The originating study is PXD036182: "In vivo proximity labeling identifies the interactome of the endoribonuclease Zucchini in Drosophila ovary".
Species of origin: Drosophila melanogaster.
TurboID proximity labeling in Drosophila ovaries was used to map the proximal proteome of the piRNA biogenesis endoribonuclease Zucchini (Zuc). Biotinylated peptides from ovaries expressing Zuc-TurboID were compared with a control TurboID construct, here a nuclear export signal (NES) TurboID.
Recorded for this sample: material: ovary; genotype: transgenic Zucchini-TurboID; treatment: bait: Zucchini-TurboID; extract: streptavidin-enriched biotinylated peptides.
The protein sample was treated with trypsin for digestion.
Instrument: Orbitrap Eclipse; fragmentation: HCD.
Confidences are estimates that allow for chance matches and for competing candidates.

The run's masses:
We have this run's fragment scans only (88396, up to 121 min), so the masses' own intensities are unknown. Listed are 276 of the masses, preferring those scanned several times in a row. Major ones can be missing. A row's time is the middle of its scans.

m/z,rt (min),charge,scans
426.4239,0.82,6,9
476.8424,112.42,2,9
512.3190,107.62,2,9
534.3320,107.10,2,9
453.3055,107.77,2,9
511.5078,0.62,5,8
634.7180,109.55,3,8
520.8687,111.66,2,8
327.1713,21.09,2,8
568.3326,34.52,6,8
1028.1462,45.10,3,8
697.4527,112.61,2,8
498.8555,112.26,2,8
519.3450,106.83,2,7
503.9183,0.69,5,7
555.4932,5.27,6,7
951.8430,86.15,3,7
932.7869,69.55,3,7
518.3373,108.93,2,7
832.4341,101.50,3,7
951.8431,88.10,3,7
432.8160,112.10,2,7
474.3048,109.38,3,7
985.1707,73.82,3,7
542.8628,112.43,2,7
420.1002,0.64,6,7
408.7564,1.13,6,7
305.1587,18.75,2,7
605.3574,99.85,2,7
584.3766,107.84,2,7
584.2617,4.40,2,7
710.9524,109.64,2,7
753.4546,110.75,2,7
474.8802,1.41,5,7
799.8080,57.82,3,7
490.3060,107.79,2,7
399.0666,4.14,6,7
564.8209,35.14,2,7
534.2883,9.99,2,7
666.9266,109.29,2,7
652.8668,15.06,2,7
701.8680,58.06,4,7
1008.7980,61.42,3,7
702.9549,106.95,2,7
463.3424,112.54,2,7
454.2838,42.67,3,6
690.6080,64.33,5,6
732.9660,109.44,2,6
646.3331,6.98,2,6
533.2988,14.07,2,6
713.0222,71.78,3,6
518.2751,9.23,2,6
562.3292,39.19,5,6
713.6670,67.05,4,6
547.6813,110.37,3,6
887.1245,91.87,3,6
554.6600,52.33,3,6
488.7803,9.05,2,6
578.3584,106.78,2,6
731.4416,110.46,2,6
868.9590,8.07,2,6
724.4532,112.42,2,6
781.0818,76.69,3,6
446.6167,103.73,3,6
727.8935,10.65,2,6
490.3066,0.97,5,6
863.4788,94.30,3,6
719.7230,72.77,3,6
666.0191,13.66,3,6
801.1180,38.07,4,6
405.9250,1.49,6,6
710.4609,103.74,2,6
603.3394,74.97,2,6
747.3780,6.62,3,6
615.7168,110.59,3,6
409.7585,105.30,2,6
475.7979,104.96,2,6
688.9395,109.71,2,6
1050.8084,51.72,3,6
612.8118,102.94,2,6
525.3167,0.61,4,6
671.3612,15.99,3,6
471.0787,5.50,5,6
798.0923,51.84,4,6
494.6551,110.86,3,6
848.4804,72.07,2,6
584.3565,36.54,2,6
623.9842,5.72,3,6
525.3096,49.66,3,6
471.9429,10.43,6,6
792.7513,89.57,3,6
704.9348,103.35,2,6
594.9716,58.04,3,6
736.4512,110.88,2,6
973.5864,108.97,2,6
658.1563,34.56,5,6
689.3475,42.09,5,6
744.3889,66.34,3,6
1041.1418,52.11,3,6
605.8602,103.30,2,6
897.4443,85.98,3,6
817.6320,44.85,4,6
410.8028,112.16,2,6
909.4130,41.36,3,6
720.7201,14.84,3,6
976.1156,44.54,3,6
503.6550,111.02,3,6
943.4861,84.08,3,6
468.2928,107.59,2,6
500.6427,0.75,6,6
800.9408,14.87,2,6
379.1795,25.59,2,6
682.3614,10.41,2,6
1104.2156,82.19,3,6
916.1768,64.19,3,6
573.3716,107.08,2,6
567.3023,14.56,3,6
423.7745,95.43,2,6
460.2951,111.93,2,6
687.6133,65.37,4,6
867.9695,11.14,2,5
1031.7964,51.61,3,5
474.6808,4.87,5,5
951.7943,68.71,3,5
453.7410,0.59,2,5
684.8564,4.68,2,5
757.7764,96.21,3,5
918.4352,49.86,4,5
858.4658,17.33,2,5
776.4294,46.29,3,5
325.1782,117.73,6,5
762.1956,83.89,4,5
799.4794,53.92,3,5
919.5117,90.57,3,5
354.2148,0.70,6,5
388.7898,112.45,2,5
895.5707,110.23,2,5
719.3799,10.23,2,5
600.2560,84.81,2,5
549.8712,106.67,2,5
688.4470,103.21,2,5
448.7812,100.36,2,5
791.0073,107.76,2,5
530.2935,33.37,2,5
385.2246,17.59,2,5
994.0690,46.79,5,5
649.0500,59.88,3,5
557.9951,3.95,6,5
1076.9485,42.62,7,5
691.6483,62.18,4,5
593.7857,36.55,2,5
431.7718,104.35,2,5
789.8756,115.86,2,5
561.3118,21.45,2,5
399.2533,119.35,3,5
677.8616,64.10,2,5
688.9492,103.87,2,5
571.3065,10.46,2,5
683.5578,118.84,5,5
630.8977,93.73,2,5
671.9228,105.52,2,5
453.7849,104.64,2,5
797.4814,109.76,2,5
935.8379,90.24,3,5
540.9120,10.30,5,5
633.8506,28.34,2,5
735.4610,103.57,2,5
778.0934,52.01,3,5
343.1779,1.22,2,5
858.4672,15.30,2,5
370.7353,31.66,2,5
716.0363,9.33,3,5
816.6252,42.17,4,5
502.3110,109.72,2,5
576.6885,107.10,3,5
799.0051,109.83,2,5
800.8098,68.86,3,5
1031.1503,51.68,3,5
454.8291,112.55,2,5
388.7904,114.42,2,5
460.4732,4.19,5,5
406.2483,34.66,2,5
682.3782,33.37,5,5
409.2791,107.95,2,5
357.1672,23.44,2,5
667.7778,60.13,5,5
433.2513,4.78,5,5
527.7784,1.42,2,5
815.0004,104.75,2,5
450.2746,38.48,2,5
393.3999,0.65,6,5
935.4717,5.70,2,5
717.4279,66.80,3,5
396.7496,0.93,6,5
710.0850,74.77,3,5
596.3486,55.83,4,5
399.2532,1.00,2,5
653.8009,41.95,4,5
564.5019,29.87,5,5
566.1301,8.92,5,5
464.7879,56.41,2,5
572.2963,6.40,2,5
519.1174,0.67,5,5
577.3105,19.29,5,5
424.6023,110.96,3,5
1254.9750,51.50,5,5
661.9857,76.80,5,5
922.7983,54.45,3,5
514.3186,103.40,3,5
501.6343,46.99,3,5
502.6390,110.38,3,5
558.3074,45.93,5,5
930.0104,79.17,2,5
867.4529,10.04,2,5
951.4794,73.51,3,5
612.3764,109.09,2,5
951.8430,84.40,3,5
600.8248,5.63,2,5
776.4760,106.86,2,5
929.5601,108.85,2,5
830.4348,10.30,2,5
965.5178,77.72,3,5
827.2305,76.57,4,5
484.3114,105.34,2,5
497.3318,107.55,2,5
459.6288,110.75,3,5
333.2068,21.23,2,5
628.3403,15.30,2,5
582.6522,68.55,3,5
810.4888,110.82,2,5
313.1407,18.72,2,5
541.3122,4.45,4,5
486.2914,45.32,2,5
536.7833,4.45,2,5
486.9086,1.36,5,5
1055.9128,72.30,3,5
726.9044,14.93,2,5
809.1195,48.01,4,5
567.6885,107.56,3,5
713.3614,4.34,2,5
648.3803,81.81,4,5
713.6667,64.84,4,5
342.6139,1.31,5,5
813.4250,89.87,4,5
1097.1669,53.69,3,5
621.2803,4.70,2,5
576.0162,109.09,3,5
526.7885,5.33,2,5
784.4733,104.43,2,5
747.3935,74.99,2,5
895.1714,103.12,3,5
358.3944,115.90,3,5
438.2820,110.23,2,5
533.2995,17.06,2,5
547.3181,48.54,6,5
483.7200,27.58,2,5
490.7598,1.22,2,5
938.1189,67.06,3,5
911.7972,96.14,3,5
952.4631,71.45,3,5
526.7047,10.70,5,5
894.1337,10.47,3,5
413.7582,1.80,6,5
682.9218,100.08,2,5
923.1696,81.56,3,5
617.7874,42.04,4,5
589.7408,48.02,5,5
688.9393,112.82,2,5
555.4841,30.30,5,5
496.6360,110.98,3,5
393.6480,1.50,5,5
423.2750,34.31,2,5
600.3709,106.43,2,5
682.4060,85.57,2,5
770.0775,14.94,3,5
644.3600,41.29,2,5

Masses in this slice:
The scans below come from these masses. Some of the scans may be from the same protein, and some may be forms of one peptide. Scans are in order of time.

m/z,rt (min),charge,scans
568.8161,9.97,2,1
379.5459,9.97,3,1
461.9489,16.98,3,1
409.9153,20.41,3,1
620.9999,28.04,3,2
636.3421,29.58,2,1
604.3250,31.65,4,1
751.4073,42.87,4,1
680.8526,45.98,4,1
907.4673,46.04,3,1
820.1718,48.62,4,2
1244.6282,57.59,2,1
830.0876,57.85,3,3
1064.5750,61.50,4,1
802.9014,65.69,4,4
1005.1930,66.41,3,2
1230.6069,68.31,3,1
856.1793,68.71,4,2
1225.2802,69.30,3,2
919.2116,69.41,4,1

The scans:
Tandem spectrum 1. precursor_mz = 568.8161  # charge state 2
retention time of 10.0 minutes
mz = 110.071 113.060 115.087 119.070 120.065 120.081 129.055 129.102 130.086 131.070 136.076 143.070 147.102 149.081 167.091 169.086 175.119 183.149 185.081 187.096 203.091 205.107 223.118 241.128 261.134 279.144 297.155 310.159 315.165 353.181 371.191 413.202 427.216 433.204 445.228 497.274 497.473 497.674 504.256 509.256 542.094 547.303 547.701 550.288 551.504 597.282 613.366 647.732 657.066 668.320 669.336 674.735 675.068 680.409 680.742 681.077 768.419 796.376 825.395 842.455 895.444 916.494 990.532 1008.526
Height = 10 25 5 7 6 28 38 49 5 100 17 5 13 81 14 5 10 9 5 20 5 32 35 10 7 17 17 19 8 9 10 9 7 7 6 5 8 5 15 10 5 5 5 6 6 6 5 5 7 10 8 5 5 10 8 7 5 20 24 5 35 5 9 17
Peptide call: KLVQAYMQR
Probability correct: 90%
Alternatives: nothing close
Marked peaks:
imm(Y) 136.076
y1 175.119
y4 597.282
y5 668.320
y6 796.376
y7 895.444
y8 1008.526

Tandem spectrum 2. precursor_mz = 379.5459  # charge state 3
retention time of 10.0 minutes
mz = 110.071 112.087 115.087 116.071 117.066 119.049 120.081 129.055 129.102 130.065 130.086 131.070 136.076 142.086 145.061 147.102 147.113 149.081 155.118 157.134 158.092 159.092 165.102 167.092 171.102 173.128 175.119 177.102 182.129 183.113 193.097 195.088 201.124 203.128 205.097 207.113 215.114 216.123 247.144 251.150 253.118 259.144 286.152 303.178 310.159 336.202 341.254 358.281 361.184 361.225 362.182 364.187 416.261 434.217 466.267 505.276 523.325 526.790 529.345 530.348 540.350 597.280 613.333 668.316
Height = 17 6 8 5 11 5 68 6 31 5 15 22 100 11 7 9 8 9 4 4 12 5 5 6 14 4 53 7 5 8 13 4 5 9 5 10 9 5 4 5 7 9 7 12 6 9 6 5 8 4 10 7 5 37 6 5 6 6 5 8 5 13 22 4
Same neutral mass as scan 1, in a different charge state and at about the same time. The peaks in common include scan 1's y1, y4 and y5.
Peptide call: KLVQAYMQR
Probability correct: 99%
Alternatives: nothing close
Marked peaks:
imm(R-NH3) 112.087
imm(Y) 136.076
y1-NH3 158.092
y1 175.119
y2-NH3 286.152
y2 303.178
b3 341.254
y3 434.217
b5-NH3 523.325
b5 540.350
y4 597.280
y5 668.316

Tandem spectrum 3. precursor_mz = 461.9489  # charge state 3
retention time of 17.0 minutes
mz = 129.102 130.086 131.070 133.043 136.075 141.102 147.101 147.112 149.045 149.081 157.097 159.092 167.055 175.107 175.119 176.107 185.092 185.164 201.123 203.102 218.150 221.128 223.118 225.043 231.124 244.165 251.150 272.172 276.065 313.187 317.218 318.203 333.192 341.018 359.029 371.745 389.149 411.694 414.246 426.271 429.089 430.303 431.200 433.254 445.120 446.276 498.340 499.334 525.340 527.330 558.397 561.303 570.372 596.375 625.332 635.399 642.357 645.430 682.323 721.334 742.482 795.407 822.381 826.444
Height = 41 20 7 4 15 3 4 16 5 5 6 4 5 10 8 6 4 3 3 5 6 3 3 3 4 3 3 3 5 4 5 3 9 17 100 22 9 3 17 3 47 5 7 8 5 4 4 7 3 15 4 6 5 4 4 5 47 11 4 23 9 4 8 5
Peptide call: RVTGLDPSKIVAK
Probability correct: 99%
Alternatives: nothing close
Marked peaks:
y1-H2O 129.102
y1-NH3 130.086
y1 147.112
y2-NH3 201.123
y2 218.150
internal PSK 313.187
y3 317.218
y7 2+ 371.745
b4 414.246
internal PSKI 426.271
y4 430.303
a5 499.334
internal PSKIV 525.340
b5 527.330
y5 558.397
internal PSKIVA 596.375
b6-NH3 625.332
b6 642.357
y6 645.430
y7 742.482
b8 826.444

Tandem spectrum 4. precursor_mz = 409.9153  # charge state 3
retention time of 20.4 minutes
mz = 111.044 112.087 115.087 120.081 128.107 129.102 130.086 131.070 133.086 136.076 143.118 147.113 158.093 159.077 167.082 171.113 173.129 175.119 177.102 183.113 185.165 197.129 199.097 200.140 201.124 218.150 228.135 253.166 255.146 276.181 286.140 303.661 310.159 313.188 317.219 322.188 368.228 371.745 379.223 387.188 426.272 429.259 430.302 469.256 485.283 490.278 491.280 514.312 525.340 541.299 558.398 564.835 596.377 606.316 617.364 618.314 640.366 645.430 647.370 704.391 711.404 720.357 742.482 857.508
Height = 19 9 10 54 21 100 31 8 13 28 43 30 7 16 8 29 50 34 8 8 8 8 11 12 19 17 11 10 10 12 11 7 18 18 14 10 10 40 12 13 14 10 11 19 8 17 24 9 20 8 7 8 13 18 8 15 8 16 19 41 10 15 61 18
Relative to scan 3, this peptide measures about 156.10 Da lighter. Recurring here: that scan's y1, y2, y3, y4, y5, y6, y7 and y7 2+.
Peptide call: VTGLDPSKIVAK
Probability correct: 99%
Alternatives: nothing close
Marked peaks:
y1-H2O 129.102
y1-NH3 130.086
y1 147.113
a2 173.129
b2-H2O 183.113
y2-H2O 200.140
b2 201.124
y2 218.150
internal GLD 286.140
internal PSK 313.188
y3 317.219
y7 2+ 371.745
internal TGLD 387.188
internal PSKI 426.272
y8 2+ 429.259
y4 430.302
y10 2+ 514.312
internal PSKIV 525.340
y5 558.398
y11 2+ 564.835
internal PSKIVA 596.377
y6 645.430
y7 742.482
y8 857.508

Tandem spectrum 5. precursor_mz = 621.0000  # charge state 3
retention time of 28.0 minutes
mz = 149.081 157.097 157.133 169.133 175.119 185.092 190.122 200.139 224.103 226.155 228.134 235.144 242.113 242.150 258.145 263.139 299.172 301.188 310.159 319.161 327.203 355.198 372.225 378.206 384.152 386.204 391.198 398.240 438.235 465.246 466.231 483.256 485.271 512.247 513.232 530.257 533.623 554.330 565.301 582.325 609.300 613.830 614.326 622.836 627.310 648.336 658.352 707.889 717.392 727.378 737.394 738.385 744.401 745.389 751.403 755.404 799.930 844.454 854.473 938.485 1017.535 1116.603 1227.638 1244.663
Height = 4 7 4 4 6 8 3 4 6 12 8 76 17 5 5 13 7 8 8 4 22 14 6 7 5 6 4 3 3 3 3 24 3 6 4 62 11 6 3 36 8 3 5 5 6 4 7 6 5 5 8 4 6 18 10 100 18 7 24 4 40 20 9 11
Peptide call: YVPSGIQVYVPKPNGDK
Probability correct: 99%
Alternatives: nothing close
Marked peaks:
internal PS-CO 157.097
internal PS 185.092
internal QV-CO 200.139
internal PSG-H2O 224.103
internal PK 226.155
internal QV 228.134
a2 235.144
internal PSG 242.113
internal IQ 242.150
internal SGI 258.145
b2 263.139
internal GIQ 299.172
y3 319.161
internal PSGI 355.198
y7 2+ 378.206
internal PNGD 384.152
internal SGIQ 386.204
internal QVY 391.198
internal GIQV 398.240
internal PSGIQ 483.256
y5-H2O 512.247
y5-NH3 513.232
y5 530.257
y15 3+ 533.623
internal PSGIQV 582.325
internal PKPNGD 609.300
y11-H2O 2+ 613.830
y11-NH3 2+ 614.326
y11 2+ 622.836
y6 658.352
y13 2+ 707.889
a7 717.392
b7-H2O 727.378
y7-H2O 737.394
y7-NH3 738.385
b7 745.389
y14 2+ 751.403
y7 755.404
y15 2+ 799.930
b8 844.454
y8 854.473
y9 1017.535
y10 1116.603
y11-NH3 1227.638
y11 1244.663

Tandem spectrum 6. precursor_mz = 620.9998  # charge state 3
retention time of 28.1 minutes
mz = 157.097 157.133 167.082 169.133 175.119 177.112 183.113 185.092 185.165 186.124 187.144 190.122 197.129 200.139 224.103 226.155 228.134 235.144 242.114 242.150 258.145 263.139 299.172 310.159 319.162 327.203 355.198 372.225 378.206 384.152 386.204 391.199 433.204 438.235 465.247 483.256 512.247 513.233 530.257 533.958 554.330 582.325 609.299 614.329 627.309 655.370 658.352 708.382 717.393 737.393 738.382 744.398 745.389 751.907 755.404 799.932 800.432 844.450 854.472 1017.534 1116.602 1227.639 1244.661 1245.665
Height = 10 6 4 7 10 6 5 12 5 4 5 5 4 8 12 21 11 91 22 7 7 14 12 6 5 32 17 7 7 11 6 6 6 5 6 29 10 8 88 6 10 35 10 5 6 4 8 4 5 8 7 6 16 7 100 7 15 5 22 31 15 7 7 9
The same precursor as scan 5 and at about the same time. The peaks in common include scan 5's y6, y7, y7 2+, y8, y9, y10, y11 and y15 2+.
Peptide call: YVPSGIQVYVPKPNGDK
Probability correct: 99%
Alternatives: nothing close
Marked peaks:
internal PS-CO 157.097
internal PS-H2O 167.082
internal VP-CO 169.133
internal PS 185.092
internal VP 197.129
internal QV-CO 200.139
internal PSG-H2O 224.103
internal PK 226.155
internal QV 228.134
a2 235.144
internal PSG 242.114
internal IQ 242.150
internal SGI 258.145
b2 263.139
internal GIQ 299.172
y3 319.162
internal PSGI 355.198
y7 2+ 378.206
internal PNGD 384.152
internal SGIQ 386.204
internal QVY 391.199
y4 433.204
internal PSGIQ 483.256
y5-H2O 512.247
y5-NH3 513.233
y5 530.257
internal PSGIQV 582.325
internal PKPNGD 609.299
y11-NH3 2+ 614.329
y6 658.352
a7 717.393
y7-H2O 737.393
y7-NH3 738.382
b7 745.389
y7 755.404
y15 2+ 799.932
b15 2+ 800.432
b8 844.450
y8 854.472
y9 1017.534
y10 1116.602
y11-NH3 1227.639
y11 1244.661
y11 13C 1245.665

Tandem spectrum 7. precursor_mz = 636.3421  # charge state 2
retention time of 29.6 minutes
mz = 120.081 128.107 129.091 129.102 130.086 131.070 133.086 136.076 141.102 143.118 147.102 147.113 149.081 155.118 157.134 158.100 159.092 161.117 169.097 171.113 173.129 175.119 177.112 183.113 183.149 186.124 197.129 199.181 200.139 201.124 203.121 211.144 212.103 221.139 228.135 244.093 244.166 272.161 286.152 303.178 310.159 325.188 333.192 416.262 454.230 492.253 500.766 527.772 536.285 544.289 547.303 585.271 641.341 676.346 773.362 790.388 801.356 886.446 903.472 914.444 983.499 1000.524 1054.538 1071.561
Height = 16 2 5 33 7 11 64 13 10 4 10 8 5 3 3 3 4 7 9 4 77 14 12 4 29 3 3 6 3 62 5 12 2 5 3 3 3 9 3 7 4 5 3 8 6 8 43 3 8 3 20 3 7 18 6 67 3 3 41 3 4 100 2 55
Peptide call: TVAPLNEMIQR
Probability correct: 99%
Alternatives: nothing close
Marked peaks:
internal AP-CO 141.102
internal VA-CO 143.118
internal AP 169.097
internal VA 171.113
a2 173.129
y1 175.119
b2-H2O 183.113
internal PL-CO 183.149
internal LN-CO 200.139
b2 201.124
internal PL 211.144
internal LN 228.135
internal NE 244.093
a3 244.166
b3 272.161
y2-NH3 286.152
y2 303.178
internal PLN 325.188
y3 416.262
internal PLNE 454.230
y8-NH3 2+ 492.253
y8 2+ 500.766
y9-NH3 2+ 527.772
y9 2+ 536.285
y4 547.303
internal PLNEM 585.271
y5 676.346
y6-NH3 773.362
y6 790.388
y7-NH3 886.446
y7 903.472
y8-NH3 983.499
y8 1000.524
y9-NH3 1054.538
y9 1071.561

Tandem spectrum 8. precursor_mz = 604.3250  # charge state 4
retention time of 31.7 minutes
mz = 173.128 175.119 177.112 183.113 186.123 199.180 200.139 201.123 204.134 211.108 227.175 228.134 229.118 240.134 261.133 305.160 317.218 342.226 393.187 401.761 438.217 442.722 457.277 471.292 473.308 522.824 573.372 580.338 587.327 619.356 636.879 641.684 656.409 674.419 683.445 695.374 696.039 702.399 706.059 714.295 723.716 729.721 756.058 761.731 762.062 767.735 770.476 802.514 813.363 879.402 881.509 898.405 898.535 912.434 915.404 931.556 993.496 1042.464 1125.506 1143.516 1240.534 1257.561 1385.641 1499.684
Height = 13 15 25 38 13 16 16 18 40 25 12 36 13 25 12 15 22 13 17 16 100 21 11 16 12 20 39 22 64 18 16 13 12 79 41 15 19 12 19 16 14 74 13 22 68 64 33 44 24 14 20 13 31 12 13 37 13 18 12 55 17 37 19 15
Peptide call: LNTYERYAMLDIEKTGAKIGK
Probability correct: 99%
Alternatives: nothing close
Marked peaks:
y2-H2O 186.123
a2 200.139
y2 204.134
b2-NH3 211.108
b2 228.134
y3 317.218
y8 2+ 401.761
y9-H2O 2+ 457.277
y10 2+ 522.824
y6 573.372
y11 2+ 580.338
y12 2+ 636.879
y17 3+ 641.684
y7-H2O 656.409
y7 674.419
y18 3+ 696.039
y13 2+ 702.399
y19 3+ 729.721
y20 3+ 767.735
y8 802.514
y9 931.556
b9-NH3 1125.506

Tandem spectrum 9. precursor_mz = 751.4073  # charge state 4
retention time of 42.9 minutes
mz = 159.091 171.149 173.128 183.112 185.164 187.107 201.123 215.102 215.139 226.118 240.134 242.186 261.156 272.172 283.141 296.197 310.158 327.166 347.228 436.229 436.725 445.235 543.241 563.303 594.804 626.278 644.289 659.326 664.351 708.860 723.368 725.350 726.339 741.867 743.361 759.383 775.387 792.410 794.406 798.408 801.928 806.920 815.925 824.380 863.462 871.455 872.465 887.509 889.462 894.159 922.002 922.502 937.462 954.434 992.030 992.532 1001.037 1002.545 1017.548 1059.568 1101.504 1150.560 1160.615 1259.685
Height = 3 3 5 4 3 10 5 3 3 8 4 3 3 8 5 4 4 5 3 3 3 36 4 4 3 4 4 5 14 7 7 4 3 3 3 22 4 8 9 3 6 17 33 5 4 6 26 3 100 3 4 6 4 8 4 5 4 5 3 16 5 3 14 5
Peptide call: LKQKQNFGEDEVTIIVTGLPQTSETVK
Probability correct: 99%
Alternatives: nothing close
Marked peaks:
internal VT-CO 173.128
internal VT-H2O 183.112
internal VT 201.123
internal TI 215.139
internal PQ 226.118
b2 242.186
internal PQT 327.166
y3 347.228
y8-H2O 2+ 436.229
y8-NH3 2+ 436.725
y8 2+ 445.235
internal PQTSE 543.241
y5 563.303
b10 2+ 594.804
internal PQTSET 644.289
b11 2+ 659.326
y6 664.351
b12 2+ 708.860
b13 2+ 759.383
y7-NH3 775.387
y7 792.410
b14-H2O 2+ 806.920
b14 2+ 815.925
b15-H2O 2+ 863.462
y8-H2O 871.455
b15 2+ 872.465
b7 887.509
y8 889.462
b16 2+ 922.002
b16 2+ 13C 922.502
b18-H2O 2+ 992.030
b18-H2O 2+ 13C 992.532
b18 2+ 1001.037
y9 1002.545
y10 1059.568
y11 1160.615
y12 1259.685

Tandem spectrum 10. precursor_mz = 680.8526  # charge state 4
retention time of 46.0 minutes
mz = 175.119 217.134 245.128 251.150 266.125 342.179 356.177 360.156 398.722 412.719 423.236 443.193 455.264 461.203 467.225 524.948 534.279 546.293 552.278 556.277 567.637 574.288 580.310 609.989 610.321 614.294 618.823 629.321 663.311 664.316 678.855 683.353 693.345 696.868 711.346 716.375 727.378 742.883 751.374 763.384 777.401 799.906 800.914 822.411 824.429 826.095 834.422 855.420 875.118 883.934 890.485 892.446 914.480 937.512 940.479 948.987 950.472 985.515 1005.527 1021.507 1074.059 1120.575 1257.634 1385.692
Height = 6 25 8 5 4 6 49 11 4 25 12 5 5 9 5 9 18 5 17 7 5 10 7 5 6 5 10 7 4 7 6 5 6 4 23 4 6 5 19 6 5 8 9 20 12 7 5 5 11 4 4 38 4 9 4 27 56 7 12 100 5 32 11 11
Peptide call: PFDTIHLIGQNVGAHVAGAAAQEFTR
Probability correct: 99%
Alternatives: nothing close
Marked peaks:
y1 175.119
a2 217.134
b2 245.128
internal IH 251.150
internal GAH 266.125
internal QNV 342.179
b6 2+ 356.177
b3 360.156
b7 2+ 412.719
y3 423.236
b4-H2O 443.193
b4 461.203
y9-NH3 2+ 467.225
b15 3+ 534.279
a5 546.293
y4 552.278
b5-H2O 556.277
b5 574.288
b18 3+ 609.989
b18 3+ 13C 610.321
b11 2+ 618.823
y12 2+ 629.321
y5-NH3 663.311
a6 683.353
y14 2+ 693.345
b13 2+ 696.868
b6 711.346
y21 3+ 716.375
y15 2+ 742.883
y6 751.374
y16 2+ 799.906
b15 2+ 800.914
y7 822.411
b7 824.429
y24 3+ 826.095
y17-NH3 2+ 855.420
y25 3+ 875.118
y18-NH3 2+ 883.934
y18 2+ 892.446
b18 2+ 914.480
b8 937.512
y19-NH3 2+ 940.479
y19 2+ 948.987
y9 950.472
b20 2+ 985.515
y20 2+ 1005.527
y10 1021.507
y21 2+ 1074.059
y11 1120.575
y12 1257.634
y14 1385.692

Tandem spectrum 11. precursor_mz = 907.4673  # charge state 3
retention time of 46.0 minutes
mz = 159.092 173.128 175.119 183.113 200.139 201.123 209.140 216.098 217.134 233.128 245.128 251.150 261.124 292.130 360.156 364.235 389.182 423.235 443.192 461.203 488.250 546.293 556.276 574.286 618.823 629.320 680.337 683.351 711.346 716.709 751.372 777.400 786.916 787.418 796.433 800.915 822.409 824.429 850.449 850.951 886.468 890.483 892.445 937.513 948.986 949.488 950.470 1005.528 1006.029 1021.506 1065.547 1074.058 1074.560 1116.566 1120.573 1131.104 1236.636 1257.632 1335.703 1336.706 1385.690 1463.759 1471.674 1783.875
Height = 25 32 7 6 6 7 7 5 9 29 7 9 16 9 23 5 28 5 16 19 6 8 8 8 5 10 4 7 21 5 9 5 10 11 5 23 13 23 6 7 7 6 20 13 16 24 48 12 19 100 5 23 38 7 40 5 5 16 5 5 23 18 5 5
The same neutral mass as scan 10, in a different charge state and at about the same time. Shared peaks include that scan's y11, y12, y12 2+, y14, y18 2+, y19 2+, y20 2+ and y21 2+.
Peptide call: PFDTIHLIGQNVGAHVAGAAAQEFTR
Probability correct: 99%
Alternatives: nothing close
Marked peaks:
y1 175.119
a2 217.134
b2 245.128
internal IH 251.150
b3 360.156
internal IHL 364.235
y3 423.235
b4-H2O 443.192
b4 461.203
a5 546.293
b5-H2O 556.276
b5 574.286
b11 2+ 618.823
y12 2+ 629.320
y5 680.337
a6 683.351
b6 711.346
y6 751.372
a7 796.433
b15 2+ 800.915
y7 822.409
b7 824.429
b16 2+ 850.449
b16 2+ 13C 850.951
y18 2+ 892.445
b8 937.513
y19 2+ 948.986
y19 2+ 13C 949.488
y9 950.470
y20 2+ 1005.528
y20 2+ 13C 1006.029
y10 1021.506
y21-NH3 2+ 1065.547
y21 2+ 1074.058
y21 2+ 13C 1074.560
y11 1120.573
b11 1236.636
y12 1257.632
b12 1335.703
b12 13C 1336.706
y14 1385.690
b14 1463.759
y18 1783.875

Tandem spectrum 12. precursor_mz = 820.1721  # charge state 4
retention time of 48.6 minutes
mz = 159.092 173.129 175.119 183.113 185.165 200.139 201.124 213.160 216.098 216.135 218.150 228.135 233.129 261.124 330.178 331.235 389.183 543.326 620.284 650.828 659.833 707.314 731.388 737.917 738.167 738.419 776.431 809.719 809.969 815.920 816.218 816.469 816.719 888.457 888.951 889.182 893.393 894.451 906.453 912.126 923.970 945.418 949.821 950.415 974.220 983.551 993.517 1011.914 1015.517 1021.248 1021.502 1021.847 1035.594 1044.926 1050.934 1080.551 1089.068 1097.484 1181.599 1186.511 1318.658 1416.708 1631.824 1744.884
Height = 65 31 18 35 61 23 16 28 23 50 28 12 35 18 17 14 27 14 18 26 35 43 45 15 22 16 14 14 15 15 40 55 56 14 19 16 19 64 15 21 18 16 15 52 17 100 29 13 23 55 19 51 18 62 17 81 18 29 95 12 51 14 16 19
Peptide call: SKNTLTGLARGDAEFVDAIHTSVYGMGTPIR
Probability correct: 90%
Alternatives: nothing close
Marked peaks:
y1 175.119
b2 216.135
b3 330.178
y5 543.326
y12-H2O 2+ 650.828
y12 2+ 659.833
y7 731.388
precursor-NH3 4+ 815.920
b17 2+ 888.457
b17 2+ 13C 888.951
y8 894.451
y26 3+ 912.126
b18 2+ 923.970
y27 3+ 949.821
y9 993.517
y10 1080.551
y11 1181.599
y12 1318.658

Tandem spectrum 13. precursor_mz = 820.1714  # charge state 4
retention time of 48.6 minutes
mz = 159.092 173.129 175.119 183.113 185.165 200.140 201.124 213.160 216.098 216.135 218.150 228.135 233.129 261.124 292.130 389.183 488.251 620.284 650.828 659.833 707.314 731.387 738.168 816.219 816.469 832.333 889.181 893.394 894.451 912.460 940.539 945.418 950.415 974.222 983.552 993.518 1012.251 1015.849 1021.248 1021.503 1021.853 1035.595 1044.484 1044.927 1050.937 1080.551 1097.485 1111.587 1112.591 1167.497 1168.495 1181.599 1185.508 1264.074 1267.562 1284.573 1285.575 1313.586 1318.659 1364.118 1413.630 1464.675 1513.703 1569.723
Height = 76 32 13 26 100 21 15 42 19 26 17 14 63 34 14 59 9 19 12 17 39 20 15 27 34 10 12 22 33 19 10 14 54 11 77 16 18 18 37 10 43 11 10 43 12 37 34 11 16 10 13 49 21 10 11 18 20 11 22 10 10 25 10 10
Same precursor as scan 12 and at about the same time. Recurring here: that scan's y1, y7, y8, y9, y10, y11, y12 and y12 2+.
Peptide call: SKNTLTGLARGDAEFVDAIHTSVYGMGTPIR
Probability correct: 90%
Alternatives: nothing close
Marked peaks:
y1 175.119
b2 216.135
y12-H2O 2+ 650.828
y12 2+ 659.833
y7 731.387
y8 894.451
b26 3+ 912.460
y9 993.518
y10 1080.551
y11 1181.599
y12 1318.659

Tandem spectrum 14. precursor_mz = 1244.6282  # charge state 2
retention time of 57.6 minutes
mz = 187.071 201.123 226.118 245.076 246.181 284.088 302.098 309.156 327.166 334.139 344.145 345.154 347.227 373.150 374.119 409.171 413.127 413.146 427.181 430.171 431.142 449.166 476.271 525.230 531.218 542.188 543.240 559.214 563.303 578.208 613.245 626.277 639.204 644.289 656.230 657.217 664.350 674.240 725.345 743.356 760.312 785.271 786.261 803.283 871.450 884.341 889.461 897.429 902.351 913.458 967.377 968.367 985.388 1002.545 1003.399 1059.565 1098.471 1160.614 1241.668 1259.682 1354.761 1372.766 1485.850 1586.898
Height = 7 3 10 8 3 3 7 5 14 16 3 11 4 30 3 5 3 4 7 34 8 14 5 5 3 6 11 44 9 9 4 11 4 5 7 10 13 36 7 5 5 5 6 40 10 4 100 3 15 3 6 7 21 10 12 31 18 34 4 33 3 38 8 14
Relative to scan 9, this peptide measures about 514.36 Da lighter. Recurring here: that scan's y3, y5, y6, y8, y9, y10, y11 and y12. Shifted by that mass: scan 9's b7 to 373.150 (b3 here).
Peptide call: (-17.03)-QNFGEDEVTIIVTGLPQTSETVK
Probability correct: 99%
Alternatives: nothing close
Marked peaks:
internal GE 187.071
internal VT 201.123
internal PQ 226.118
internal ED 245.076
y2 246.181
internal GED-H2O 284.088
internal GED 302.098
internal PQT-H2O 309.156
internal PQT 327.166
internal FGE 334.139
internal DEV 344.145
a3 345.154
y3 347.227
b3 373.150
internal EDE 374.119
b4-NH3 413.146
b4 430.171
internal GEDE 431.142
internal FGED 449.166
y4 476.271
a5 531.218
b5-NH3 542.188
internal PQTSE 543.240
b5 559.214
y5 563.303
internal PQTSET 644.289
b6-H2O 656.230
b6-NH3 657.217
y6 664.350
b6 674.240
b7-H2O 785.271
b7-NH3 786.261
b7 803.283
y8-H2O 871.450
b8-H2O 884.341
y8 889.461
b8 902.351
b9-H2O 985.388
y9 1002.545
b9 1003.399
y10 1059.565
b10-H2O 1098.471
y11 1160.614
y12-H2O 1241.668
y12 1259.682
y13-H2O 1354.761
y13 1372.766
y14 1485.850
y15 1586.898

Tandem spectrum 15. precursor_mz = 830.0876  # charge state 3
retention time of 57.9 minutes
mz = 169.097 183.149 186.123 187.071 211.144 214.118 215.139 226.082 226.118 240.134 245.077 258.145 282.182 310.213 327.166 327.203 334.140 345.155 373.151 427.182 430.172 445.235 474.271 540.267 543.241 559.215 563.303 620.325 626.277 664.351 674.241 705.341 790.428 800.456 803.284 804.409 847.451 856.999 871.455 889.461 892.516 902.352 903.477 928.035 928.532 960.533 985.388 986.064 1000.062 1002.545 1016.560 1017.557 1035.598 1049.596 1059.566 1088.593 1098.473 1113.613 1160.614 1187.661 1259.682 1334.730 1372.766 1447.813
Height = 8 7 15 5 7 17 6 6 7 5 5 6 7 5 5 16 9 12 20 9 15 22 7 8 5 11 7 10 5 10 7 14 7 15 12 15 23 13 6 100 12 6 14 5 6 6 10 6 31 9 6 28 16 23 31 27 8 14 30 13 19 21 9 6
Same neutral mass as scan 14, in a different charge state and at about the same time. Shared peaks include that scan's y5, y6, y8, y9, y10, y11, y12 and y13.
Peptide call: (-17.03)-QNFGEDEVTIIVTGLPQTSETVK
Probability correct: 99%
Alternatives: nothing close
Marked peaks:
internal LP-CO 183.149
internal GE 187.071
internal LP 211.144
internal TI 215.139
b2 226.082
internal PQ 226.118
internal VTG-H2O 240.134
internal ED 245.077
internal VTG 258.145
internal PQT 327.166
internal FGE 334.140
a3 345.155
b3 373.151
b4 430.172
y8 2+ 445.235
internal PQTSE 543.241
b5 559.215
y5 563.303
y6 664.351
b6 674.241
b7 803.284
y8-H2O 871.455
y8 889.461
b8 902.352
b9-H2O 985.388
y9 1002.545
y10 1059.566
b10-H2O 1098.473
y11 1160.614
y12 1259.682
y13 1372.766
Likely co-fragmented peptide: NVIFVAGLGGIGLDTSK, charge 2, m/z 830.97; its peaks: b2 214.118, b3 327.203, b4 474.271, y6 620.325, y8 790.428, y9 847.451, y10 960.533, y11 1017.557, y12 1088.593, y13 1187.661, y14 1334.730, y15 1447.813

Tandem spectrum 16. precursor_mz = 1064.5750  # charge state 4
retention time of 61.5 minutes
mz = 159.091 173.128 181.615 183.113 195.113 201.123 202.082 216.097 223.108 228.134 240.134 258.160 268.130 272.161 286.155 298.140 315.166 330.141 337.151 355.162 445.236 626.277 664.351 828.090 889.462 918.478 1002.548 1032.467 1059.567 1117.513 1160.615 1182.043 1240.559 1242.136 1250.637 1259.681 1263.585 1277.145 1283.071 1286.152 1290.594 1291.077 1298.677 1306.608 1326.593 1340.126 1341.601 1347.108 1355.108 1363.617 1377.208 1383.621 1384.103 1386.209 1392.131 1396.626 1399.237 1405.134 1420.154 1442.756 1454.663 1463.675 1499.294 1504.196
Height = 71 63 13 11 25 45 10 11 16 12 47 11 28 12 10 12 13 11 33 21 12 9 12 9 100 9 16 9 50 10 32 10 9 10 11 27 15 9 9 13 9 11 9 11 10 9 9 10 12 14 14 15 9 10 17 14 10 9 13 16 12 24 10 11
Relative to scan 9, the neutral mass is about 1252.67 Da heavier. Shared peaks include that scan's y6, y8, y8 2+, y9, y10, y11 and y12.
Peptide call: TVAPLNEMIQRLKQKQNFGEDEVTIIVTGLPQTSETVK
Probability correct: 60%
Alternatives: other, probability 40%
Marked peaks:
a2 173.128
b2-H2O 183.113
b2 201.123
b3 272.161
y8 2+ 445.236
y6 664.351
y8 889.462
y9 1002.548
y10 1059.567
y11 1160.615
y12 1259.681
b22-NH3 2+ 1277.145
b24-NH3 2+ 1377.208

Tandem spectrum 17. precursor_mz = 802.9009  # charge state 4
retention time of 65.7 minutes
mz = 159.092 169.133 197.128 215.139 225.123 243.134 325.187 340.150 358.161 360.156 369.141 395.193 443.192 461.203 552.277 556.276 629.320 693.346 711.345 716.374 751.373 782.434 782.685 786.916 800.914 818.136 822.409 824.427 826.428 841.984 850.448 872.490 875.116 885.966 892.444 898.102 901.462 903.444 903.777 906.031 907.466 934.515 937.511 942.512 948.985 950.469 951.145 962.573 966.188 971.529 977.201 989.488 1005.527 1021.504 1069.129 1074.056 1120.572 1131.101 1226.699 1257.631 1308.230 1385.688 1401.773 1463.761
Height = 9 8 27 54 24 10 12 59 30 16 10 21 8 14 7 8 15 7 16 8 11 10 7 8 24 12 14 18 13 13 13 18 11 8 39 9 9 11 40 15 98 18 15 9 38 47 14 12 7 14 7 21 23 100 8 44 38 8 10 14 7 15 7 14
Against scan 10, the neutral mass is about 488.19 Da heavier. The peaks in common include that scan's y14, y14 2+, y18 2+, y19 2+, y20 2+, y21 2+, y21 3+ and y25 3+.
Peptide call: ELDMPFDTIHLIGQNVGAHVAGAAAQEFTR
Probability correct: 99%
Alternatives: nothing close
Marked peaks:
a2 215.139
b2-H2O 225.123
b2 243.134
b3-H2O 340.150
b3 358.161
internal LDM 360.156
internal PFDT 461.203
y4 552.277
y12 2+ 629.320
y14 2+ 693.346
internal PFDTIH 711.345
y21 3+ 716.374
y6 751.373
y7 822.409
y25 3+ 875.116
y18 2+ 892.444
b16-H2O 2+ 903.444
y26 3+ 907.466
y19 2+ 948.985
y9 950.469
y27 3+ 951.145
y28 3+ 989.488
y20 2+ 1005.527
y10 1021.504
y21 2+ 1074.056
y11 1120.572
y12 1257.631
y14 1385.688

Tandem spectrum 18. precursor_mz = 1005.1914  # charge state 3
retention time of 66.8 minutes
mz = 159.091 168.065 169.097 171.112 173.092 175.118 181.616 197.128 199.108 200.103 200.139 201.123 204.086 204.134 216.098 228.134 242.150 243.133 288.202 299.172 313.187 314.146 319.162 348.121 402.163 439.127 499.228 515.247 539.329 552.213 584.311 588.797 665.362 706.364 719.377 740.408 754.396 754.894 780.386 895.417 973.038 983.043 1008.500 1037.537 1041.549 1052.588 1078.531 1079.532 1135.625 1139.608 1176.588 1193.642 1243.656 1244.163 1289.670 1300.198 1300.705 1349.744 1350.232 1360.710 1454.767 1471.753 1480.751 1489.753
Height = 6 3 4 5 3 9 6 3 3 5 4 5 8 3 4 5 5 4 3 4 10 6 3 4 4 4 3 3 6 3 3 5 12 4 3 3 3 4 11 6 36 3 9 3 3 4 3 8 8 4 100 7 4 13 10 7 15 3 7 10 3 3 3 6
Peptide call: QALKPSQWLSGSQLEAIPALDDFTIER
Probability correct: 99%
Alternatives: nothing close
Marked peaks:
imm(W) 159.091
internal PA 169.097
y1 175.118
b2 200.103
internal LS 201.123
internal SQ 216.098
internal QL 242.150
internal LE 243.133
b3 313.187
internal PSQW 499.228
y10 2+ 588.797
y5 665.362
b13 2+ 706.364
b14-NH3 2+ 754.396
b14-NH3 2+ 13C 754.894
y6 780.386
y7 895.417
y8 1008.500
b9 1052.588
y9 1079.532
b10 1139.608
y10 1176.588
y11 1289.670
y12 1360.710
y13-H2O 1471.753
y13 1489.753

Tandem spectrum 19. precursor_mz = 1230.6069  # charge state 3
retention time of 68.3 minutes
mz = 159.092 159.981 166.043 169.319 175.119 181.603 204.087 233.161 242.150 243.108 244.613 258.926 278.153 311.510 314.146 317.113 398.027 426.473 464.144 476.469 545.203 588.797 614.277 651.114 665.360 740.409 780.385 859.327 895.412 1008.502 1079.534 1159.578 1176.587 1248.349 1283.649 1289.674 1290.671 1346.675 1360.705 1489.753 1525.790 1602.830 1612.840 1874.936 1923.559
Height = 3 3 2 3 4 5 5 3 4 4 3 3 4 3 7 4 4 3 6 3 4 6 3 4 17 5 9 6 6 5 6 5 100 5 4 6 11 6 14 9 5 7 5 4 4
Relative to scan 18, the neutral mass is about 676.25 Da heavier. The peaks in common include scan 18's y7, y8, y9, y10, y10 2+, y11, y12 and y13.
Peptide call: M(+15.99)DNSVNQALKPSQWLSGSQLEAIPALDDFTIER
Probability correct: 90%
Alternatives: nothing close
Marked peaks:
imm(W) 159.092
y1 175.119
internal QL 242.150
internal NQ 243.108
internal NQA 314.146
b4 464.144
b5-H2O 545.203
y10 2+ 588.797
y5 665.360
y6 780.385
b8-NH3 859.327
y7 895.412
y8 1008.502
y9 1079.534
y10 1176.587
y11 1289.674
y12 1360.705
y13 1489.753
y14 1602.830
y17 1874.936

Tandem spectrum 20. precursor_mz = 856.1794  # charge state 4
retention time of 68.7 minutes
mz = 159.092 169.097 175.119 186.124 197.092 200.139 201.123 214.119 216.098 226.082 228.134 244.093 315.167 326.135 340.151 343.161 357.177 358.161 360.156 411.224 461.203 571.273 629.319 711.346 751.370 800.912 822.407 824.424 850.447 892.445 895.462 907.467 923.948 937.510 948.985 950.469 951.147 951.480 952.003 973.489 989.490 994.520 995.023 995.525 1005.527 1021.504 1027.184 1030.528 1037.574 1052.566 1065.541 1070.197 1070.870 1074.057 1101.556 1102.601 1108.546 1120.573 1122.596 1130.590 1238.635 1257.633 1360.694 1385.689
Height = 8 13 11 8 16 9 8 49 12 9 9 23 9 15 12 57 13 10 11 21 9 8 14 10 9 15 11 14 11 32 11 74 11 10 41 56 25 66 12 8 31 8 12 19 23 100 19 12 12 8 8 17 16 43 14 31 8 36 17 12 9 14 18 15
Relative to scan 17, the neutral mass is about 213.11 Da heavier. The peaks in common include that scan's y14, y18 2+, y19 2+, y20 2+, y21 2+, y26 3+, y27 3+ and y28 3+. Moved by the same mass: scan 17's b3 to 571.273 (b5 here).
Peptide call: VNELDMPFDTIHLIGQNVGAHVAGAAAQEFTR
Probability correct: 99%
Alternatives: nothing close
Marked peaks:
y1 175.119
a2 186.124
b2-NH3 197.092
b2 214.119
internal NE-CO 216.098
internal NE-H2O 226.082
internal VGA 228.134
internal NE 244.093
a3 315.167
b3-NH3 326.135
internal ELD-H2O 340.151
b3 343.161
internal NEL 357.177
internal ELD 358.161
internal LDM 360.156
internal PFDT 461.203
b5 571.273
y12 2+ 629.319
internal PFDTIH 711.346
y6 751.370
y7 822.407
y18 2+ 892.445
y26 3+ 907.467
y19 2+ 948.985
y9 950.469
y27 3+ 951.147
y27 3+ 13C 951.480
y28 3+ 989.490
y20 2+ 1005.527
y10 1021.504
y29 3+ 1027.184
y21-NH3 2+ 1065.541
y30 3+ 1070.197
y21 2+ 1074.057
y11 1120.573
y22 2+ 1130.590
y24 2+ 1238.635
y12 1257.633
y26 2+ 1360.694
y14 1385.689

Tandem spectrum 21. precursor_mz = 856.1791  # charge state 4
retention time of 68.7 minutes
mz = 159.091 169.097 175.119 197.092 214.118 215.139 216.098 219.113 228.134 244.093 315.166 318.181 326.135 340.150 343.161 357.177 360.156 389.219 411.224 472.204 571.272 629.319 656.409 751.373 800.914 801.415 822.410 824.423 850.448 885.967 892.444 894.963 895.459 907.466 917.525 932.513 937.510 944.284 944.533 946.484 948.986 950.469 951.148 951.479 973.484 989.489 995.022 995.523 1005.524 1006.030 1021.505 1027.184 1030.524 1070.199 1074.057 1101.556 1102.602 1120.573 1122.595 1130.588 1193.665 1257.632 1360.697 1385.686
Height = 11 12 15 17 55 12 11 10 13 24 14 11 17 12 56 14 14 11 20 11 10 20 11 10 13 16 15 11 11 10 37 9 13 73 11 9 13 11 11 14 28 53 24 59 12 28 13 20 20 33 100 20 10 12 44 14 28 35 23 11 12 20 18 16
Same precursor as scan 20 and at about the same time. The peaks in common include scan 20's y20 2+, y21 2+, y26 2+, y26 3+, y27 3+, y28 3+, y29 3+ and y30 3+.
Peptide call: VNELDMPFDTIHLIGQNVGAHVAGAAAQEFTR
Probability correct: 99%
Alternatives: nothing close
Marked peaks:
y1 175.119
b2-NH3 197.092
b2 214.118
internal TI 215.139
internal NE-CO 216.098
internal VGA 228.134
internal NE 244.093
a3 315.166
b3-NH3 326.135
b3 343.161
internal NEL 357.177
internal LDM 360.156
internal NELD 472.204
b5 571.272
y12 2+ 629.319
y6 751.373
y7 822.410
y18 2+ 892.444
y26 3+ 907.466
y19 2+ 948.986
y9 950.469
y27 3+ 951.148
y27 3+ 13C 951.479
y28 3+ 989.489
y20 2+ 1005.524
y20 2+ 13C 1006.030
y10 1021.505
y29 3+ 1027.184
y30 3+ 1070.199
y21 2+ 1074.057
y11 1120.573
y12 1257.632
y26 2+ 1360.697
y14 1385.686

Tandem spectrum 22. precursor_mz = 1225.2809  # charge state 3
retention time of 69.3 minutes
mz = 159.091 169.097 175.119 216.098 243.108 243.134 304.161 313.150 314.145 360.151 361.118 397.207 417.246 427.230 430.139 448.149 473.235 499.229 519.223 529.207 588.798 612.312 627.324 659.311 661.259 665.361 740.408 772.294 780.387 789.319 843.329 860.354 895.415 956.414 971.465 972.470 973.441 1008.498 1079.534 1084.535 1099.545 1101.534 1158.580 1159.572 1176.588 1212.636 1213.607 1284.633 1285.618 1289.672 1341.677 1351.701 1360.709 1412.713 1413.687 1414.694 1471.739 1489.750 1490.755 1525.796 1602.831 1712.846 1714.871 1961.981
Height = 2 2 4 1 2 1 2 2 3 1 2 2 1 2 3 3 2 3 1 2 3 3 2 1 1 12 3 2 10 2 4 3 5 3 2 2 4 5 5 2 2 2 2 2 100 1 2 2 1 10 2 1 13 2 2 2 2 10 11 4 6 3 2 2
Against scan 19, the neutral mass is about 15.98 Da lighter. Recurring here: scan 19's y8, y9, y10, y10 2+, y11, y12, y13 and y14.
Peptide call: MDNSVNQALKPSQWLSGSQLEAIPALDDFTIER
Probability correct: 99%
Alternatives: nothing close
Marked peaks:
imm(W) 159.091
internal PA 169.097
y1 175.119
internal SQ 216.098
internal NQ 243.108
internal LE 243.134
y2 304.161
internal PSQ 313.150
internal NQA 314.145
internal SGSQ 360.151
b3 361.118
internal PALD 397.207
y3 417.246
internal NQAL 427.230
b4-H2O 430.139
b4 448.149
internal PSQW 499.229
b5-H2O 529.207
y10 2+ 588.798
internal PSQWL 612.312
b6 661.259
y5 665.361
b7-NH3 772.294
y6 780.387
b7 789.319
b8-NH3 843.329
b8 860.354
y7 895.415
b9-NH3 956.414
b18 2+ 972.470
b9 973.441
y8 1008.498
y9 1079.534
b10 1101.534
y10-H2O 1158.580
y10-NH3 1159.572
y10 1176.588
b12 1285.618
y11 1289.672
y12 1360.709
b13 1413.687
b13 13C 1414.694
y13-H2O 1471.739
y13 1489.750
y13 13C 1490.755
y14 1602.831
b15 1712.846
y18 1961.981

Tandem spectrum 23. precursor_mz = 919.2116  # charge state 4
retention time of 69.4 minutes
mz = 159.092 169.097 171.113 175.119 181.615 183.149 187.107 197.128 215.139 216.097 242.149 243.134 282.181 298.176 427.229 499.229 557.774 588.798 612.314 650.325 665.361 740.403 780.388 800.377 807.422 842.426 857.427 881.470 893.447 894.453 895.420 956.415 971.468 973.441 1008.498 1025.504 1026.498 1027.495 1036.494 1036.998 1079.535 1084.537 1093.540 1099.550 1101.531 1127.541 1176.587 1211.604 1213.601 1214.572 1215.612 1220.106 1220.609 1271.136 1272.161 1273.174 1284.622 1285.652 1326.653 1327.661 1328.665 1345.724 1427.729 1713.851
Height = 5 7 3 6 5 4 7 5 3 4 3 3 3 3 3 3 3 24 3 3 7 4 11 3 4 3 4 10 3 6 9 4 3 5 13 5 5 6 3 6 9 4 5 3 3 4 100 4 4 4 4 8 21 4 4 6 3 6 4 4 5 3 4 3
The same neutral mass as scan 22, at another charge and at about the same time. Shared peaks include scan 22's y1, y5, y6, y7, y8, y9, y10 and y10 2+.
Peptide call: MDNSVNQALKPSQWLSGSQLEAIPALDDFTIER
Probability correct: 90%
Alternatives: nothing close
Marked peaks:
imm(W) 159.092
internal PA 169.097
y1 175.119
internal SV 187.107
internal TI-H2O 197.128
internal TI 215.139
internal SQ 216.097
internal QL 242.149
internal LE 243.134
internal AIP 282.181
internal NQAL 427.229
internal PSQW 499.229
y10 2+ 588.798
internal PSQWL 612.314
y5 665.361
y6 780.388
b14 2+ 800.377
y7 895.420
b9-NH3 956.415
b9 973.441
y8 1008.498
b19-H2O 2+ 1027.495
b19 2+ 1036.494
b19 2+ 13C 1036.998
y9 1079.535
b10 1101.531
y10 1176.587
y15-NH3 1713.851

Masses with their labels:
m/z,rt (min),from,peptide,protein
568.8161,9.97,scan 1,KLVQAYMQR,Yp1
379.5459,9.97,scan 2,KLVQAYMQR,Yp1
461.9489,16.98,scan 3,RVTGLDPSKIVAK,Yp1
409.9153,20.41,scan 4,VTGLDPSKIVAK,Yp1
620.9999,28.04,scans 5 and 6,YVPSGIQVYVPKPNGDK,Yp1
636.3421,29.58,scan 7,TVAPLNEMIQR,Yp1
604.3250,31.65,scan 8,LNTYERYAMLDIEKTGAKIGK,Yp1
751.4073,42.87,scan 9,LKQKQNFGEDEVTIIVTGLPQTSETVK,Yp1
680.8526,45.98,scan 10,PFDTIHLIGQNVGAHVAGAAAQEFTR,Yp1
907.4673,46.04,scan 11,PFDTIHLIGQNVGAHVAGAAAQEFTR,Yp1
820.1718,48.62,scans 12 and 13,SKNTLTGLARGDAEFVDAIHTSVYGMGTPIR,Yp1
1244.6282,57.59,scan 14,(-17.03)-QNFGEDEVTIIVTGLPQTSETVK,Yp1
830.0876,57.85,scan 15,(-17.03)-QNFGEDEVTIIVTGLPQTSETVK,Yp1
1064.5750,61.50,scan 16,TVAPLNEMIQRLKQKQNFGEDEVTIIVTGLPQTSETVK (uncertain),"Yp1, if the peptide is right"
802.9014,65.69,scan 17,ELDMPFDTIHLIGQNVGAHVAGAAAQEFTR,Yp1
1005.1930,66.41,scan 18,QALKPSQWLSGSQLEAIPALDDFTIER,Yp1
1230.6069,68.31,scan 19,M(+15.99)DNSVNQALKPSQWLSGSQLEAIPALDDFTIER,Yp1
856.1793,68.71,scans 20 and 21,VNELDMPFDTIHLIGQNVGAHVAGAAAQEFTR,Yp1
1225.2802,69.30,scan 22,MDNSVNQALKPSQWLSGSQLEAIPALDDFTIER,Yp1
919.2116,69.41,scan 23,MDNSVNQALKPSQWLSGSQLEAIPALDDFTIER,Yp1

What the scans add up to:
- Scans 1, 2, 3, 4, 5, 6, 7, 8, 9, 10, 11, 12, 13, 14, 15, 17, 18, 19, 20, 21, 22 and 23: 14 peptides of Vitellogenin-1 (Yp1, P02843). These scans cover residues 25-57, 87-141, 146-154, 213-233, 239-270 and 278-321 of its 439 residues. Scan 16 may belong here too.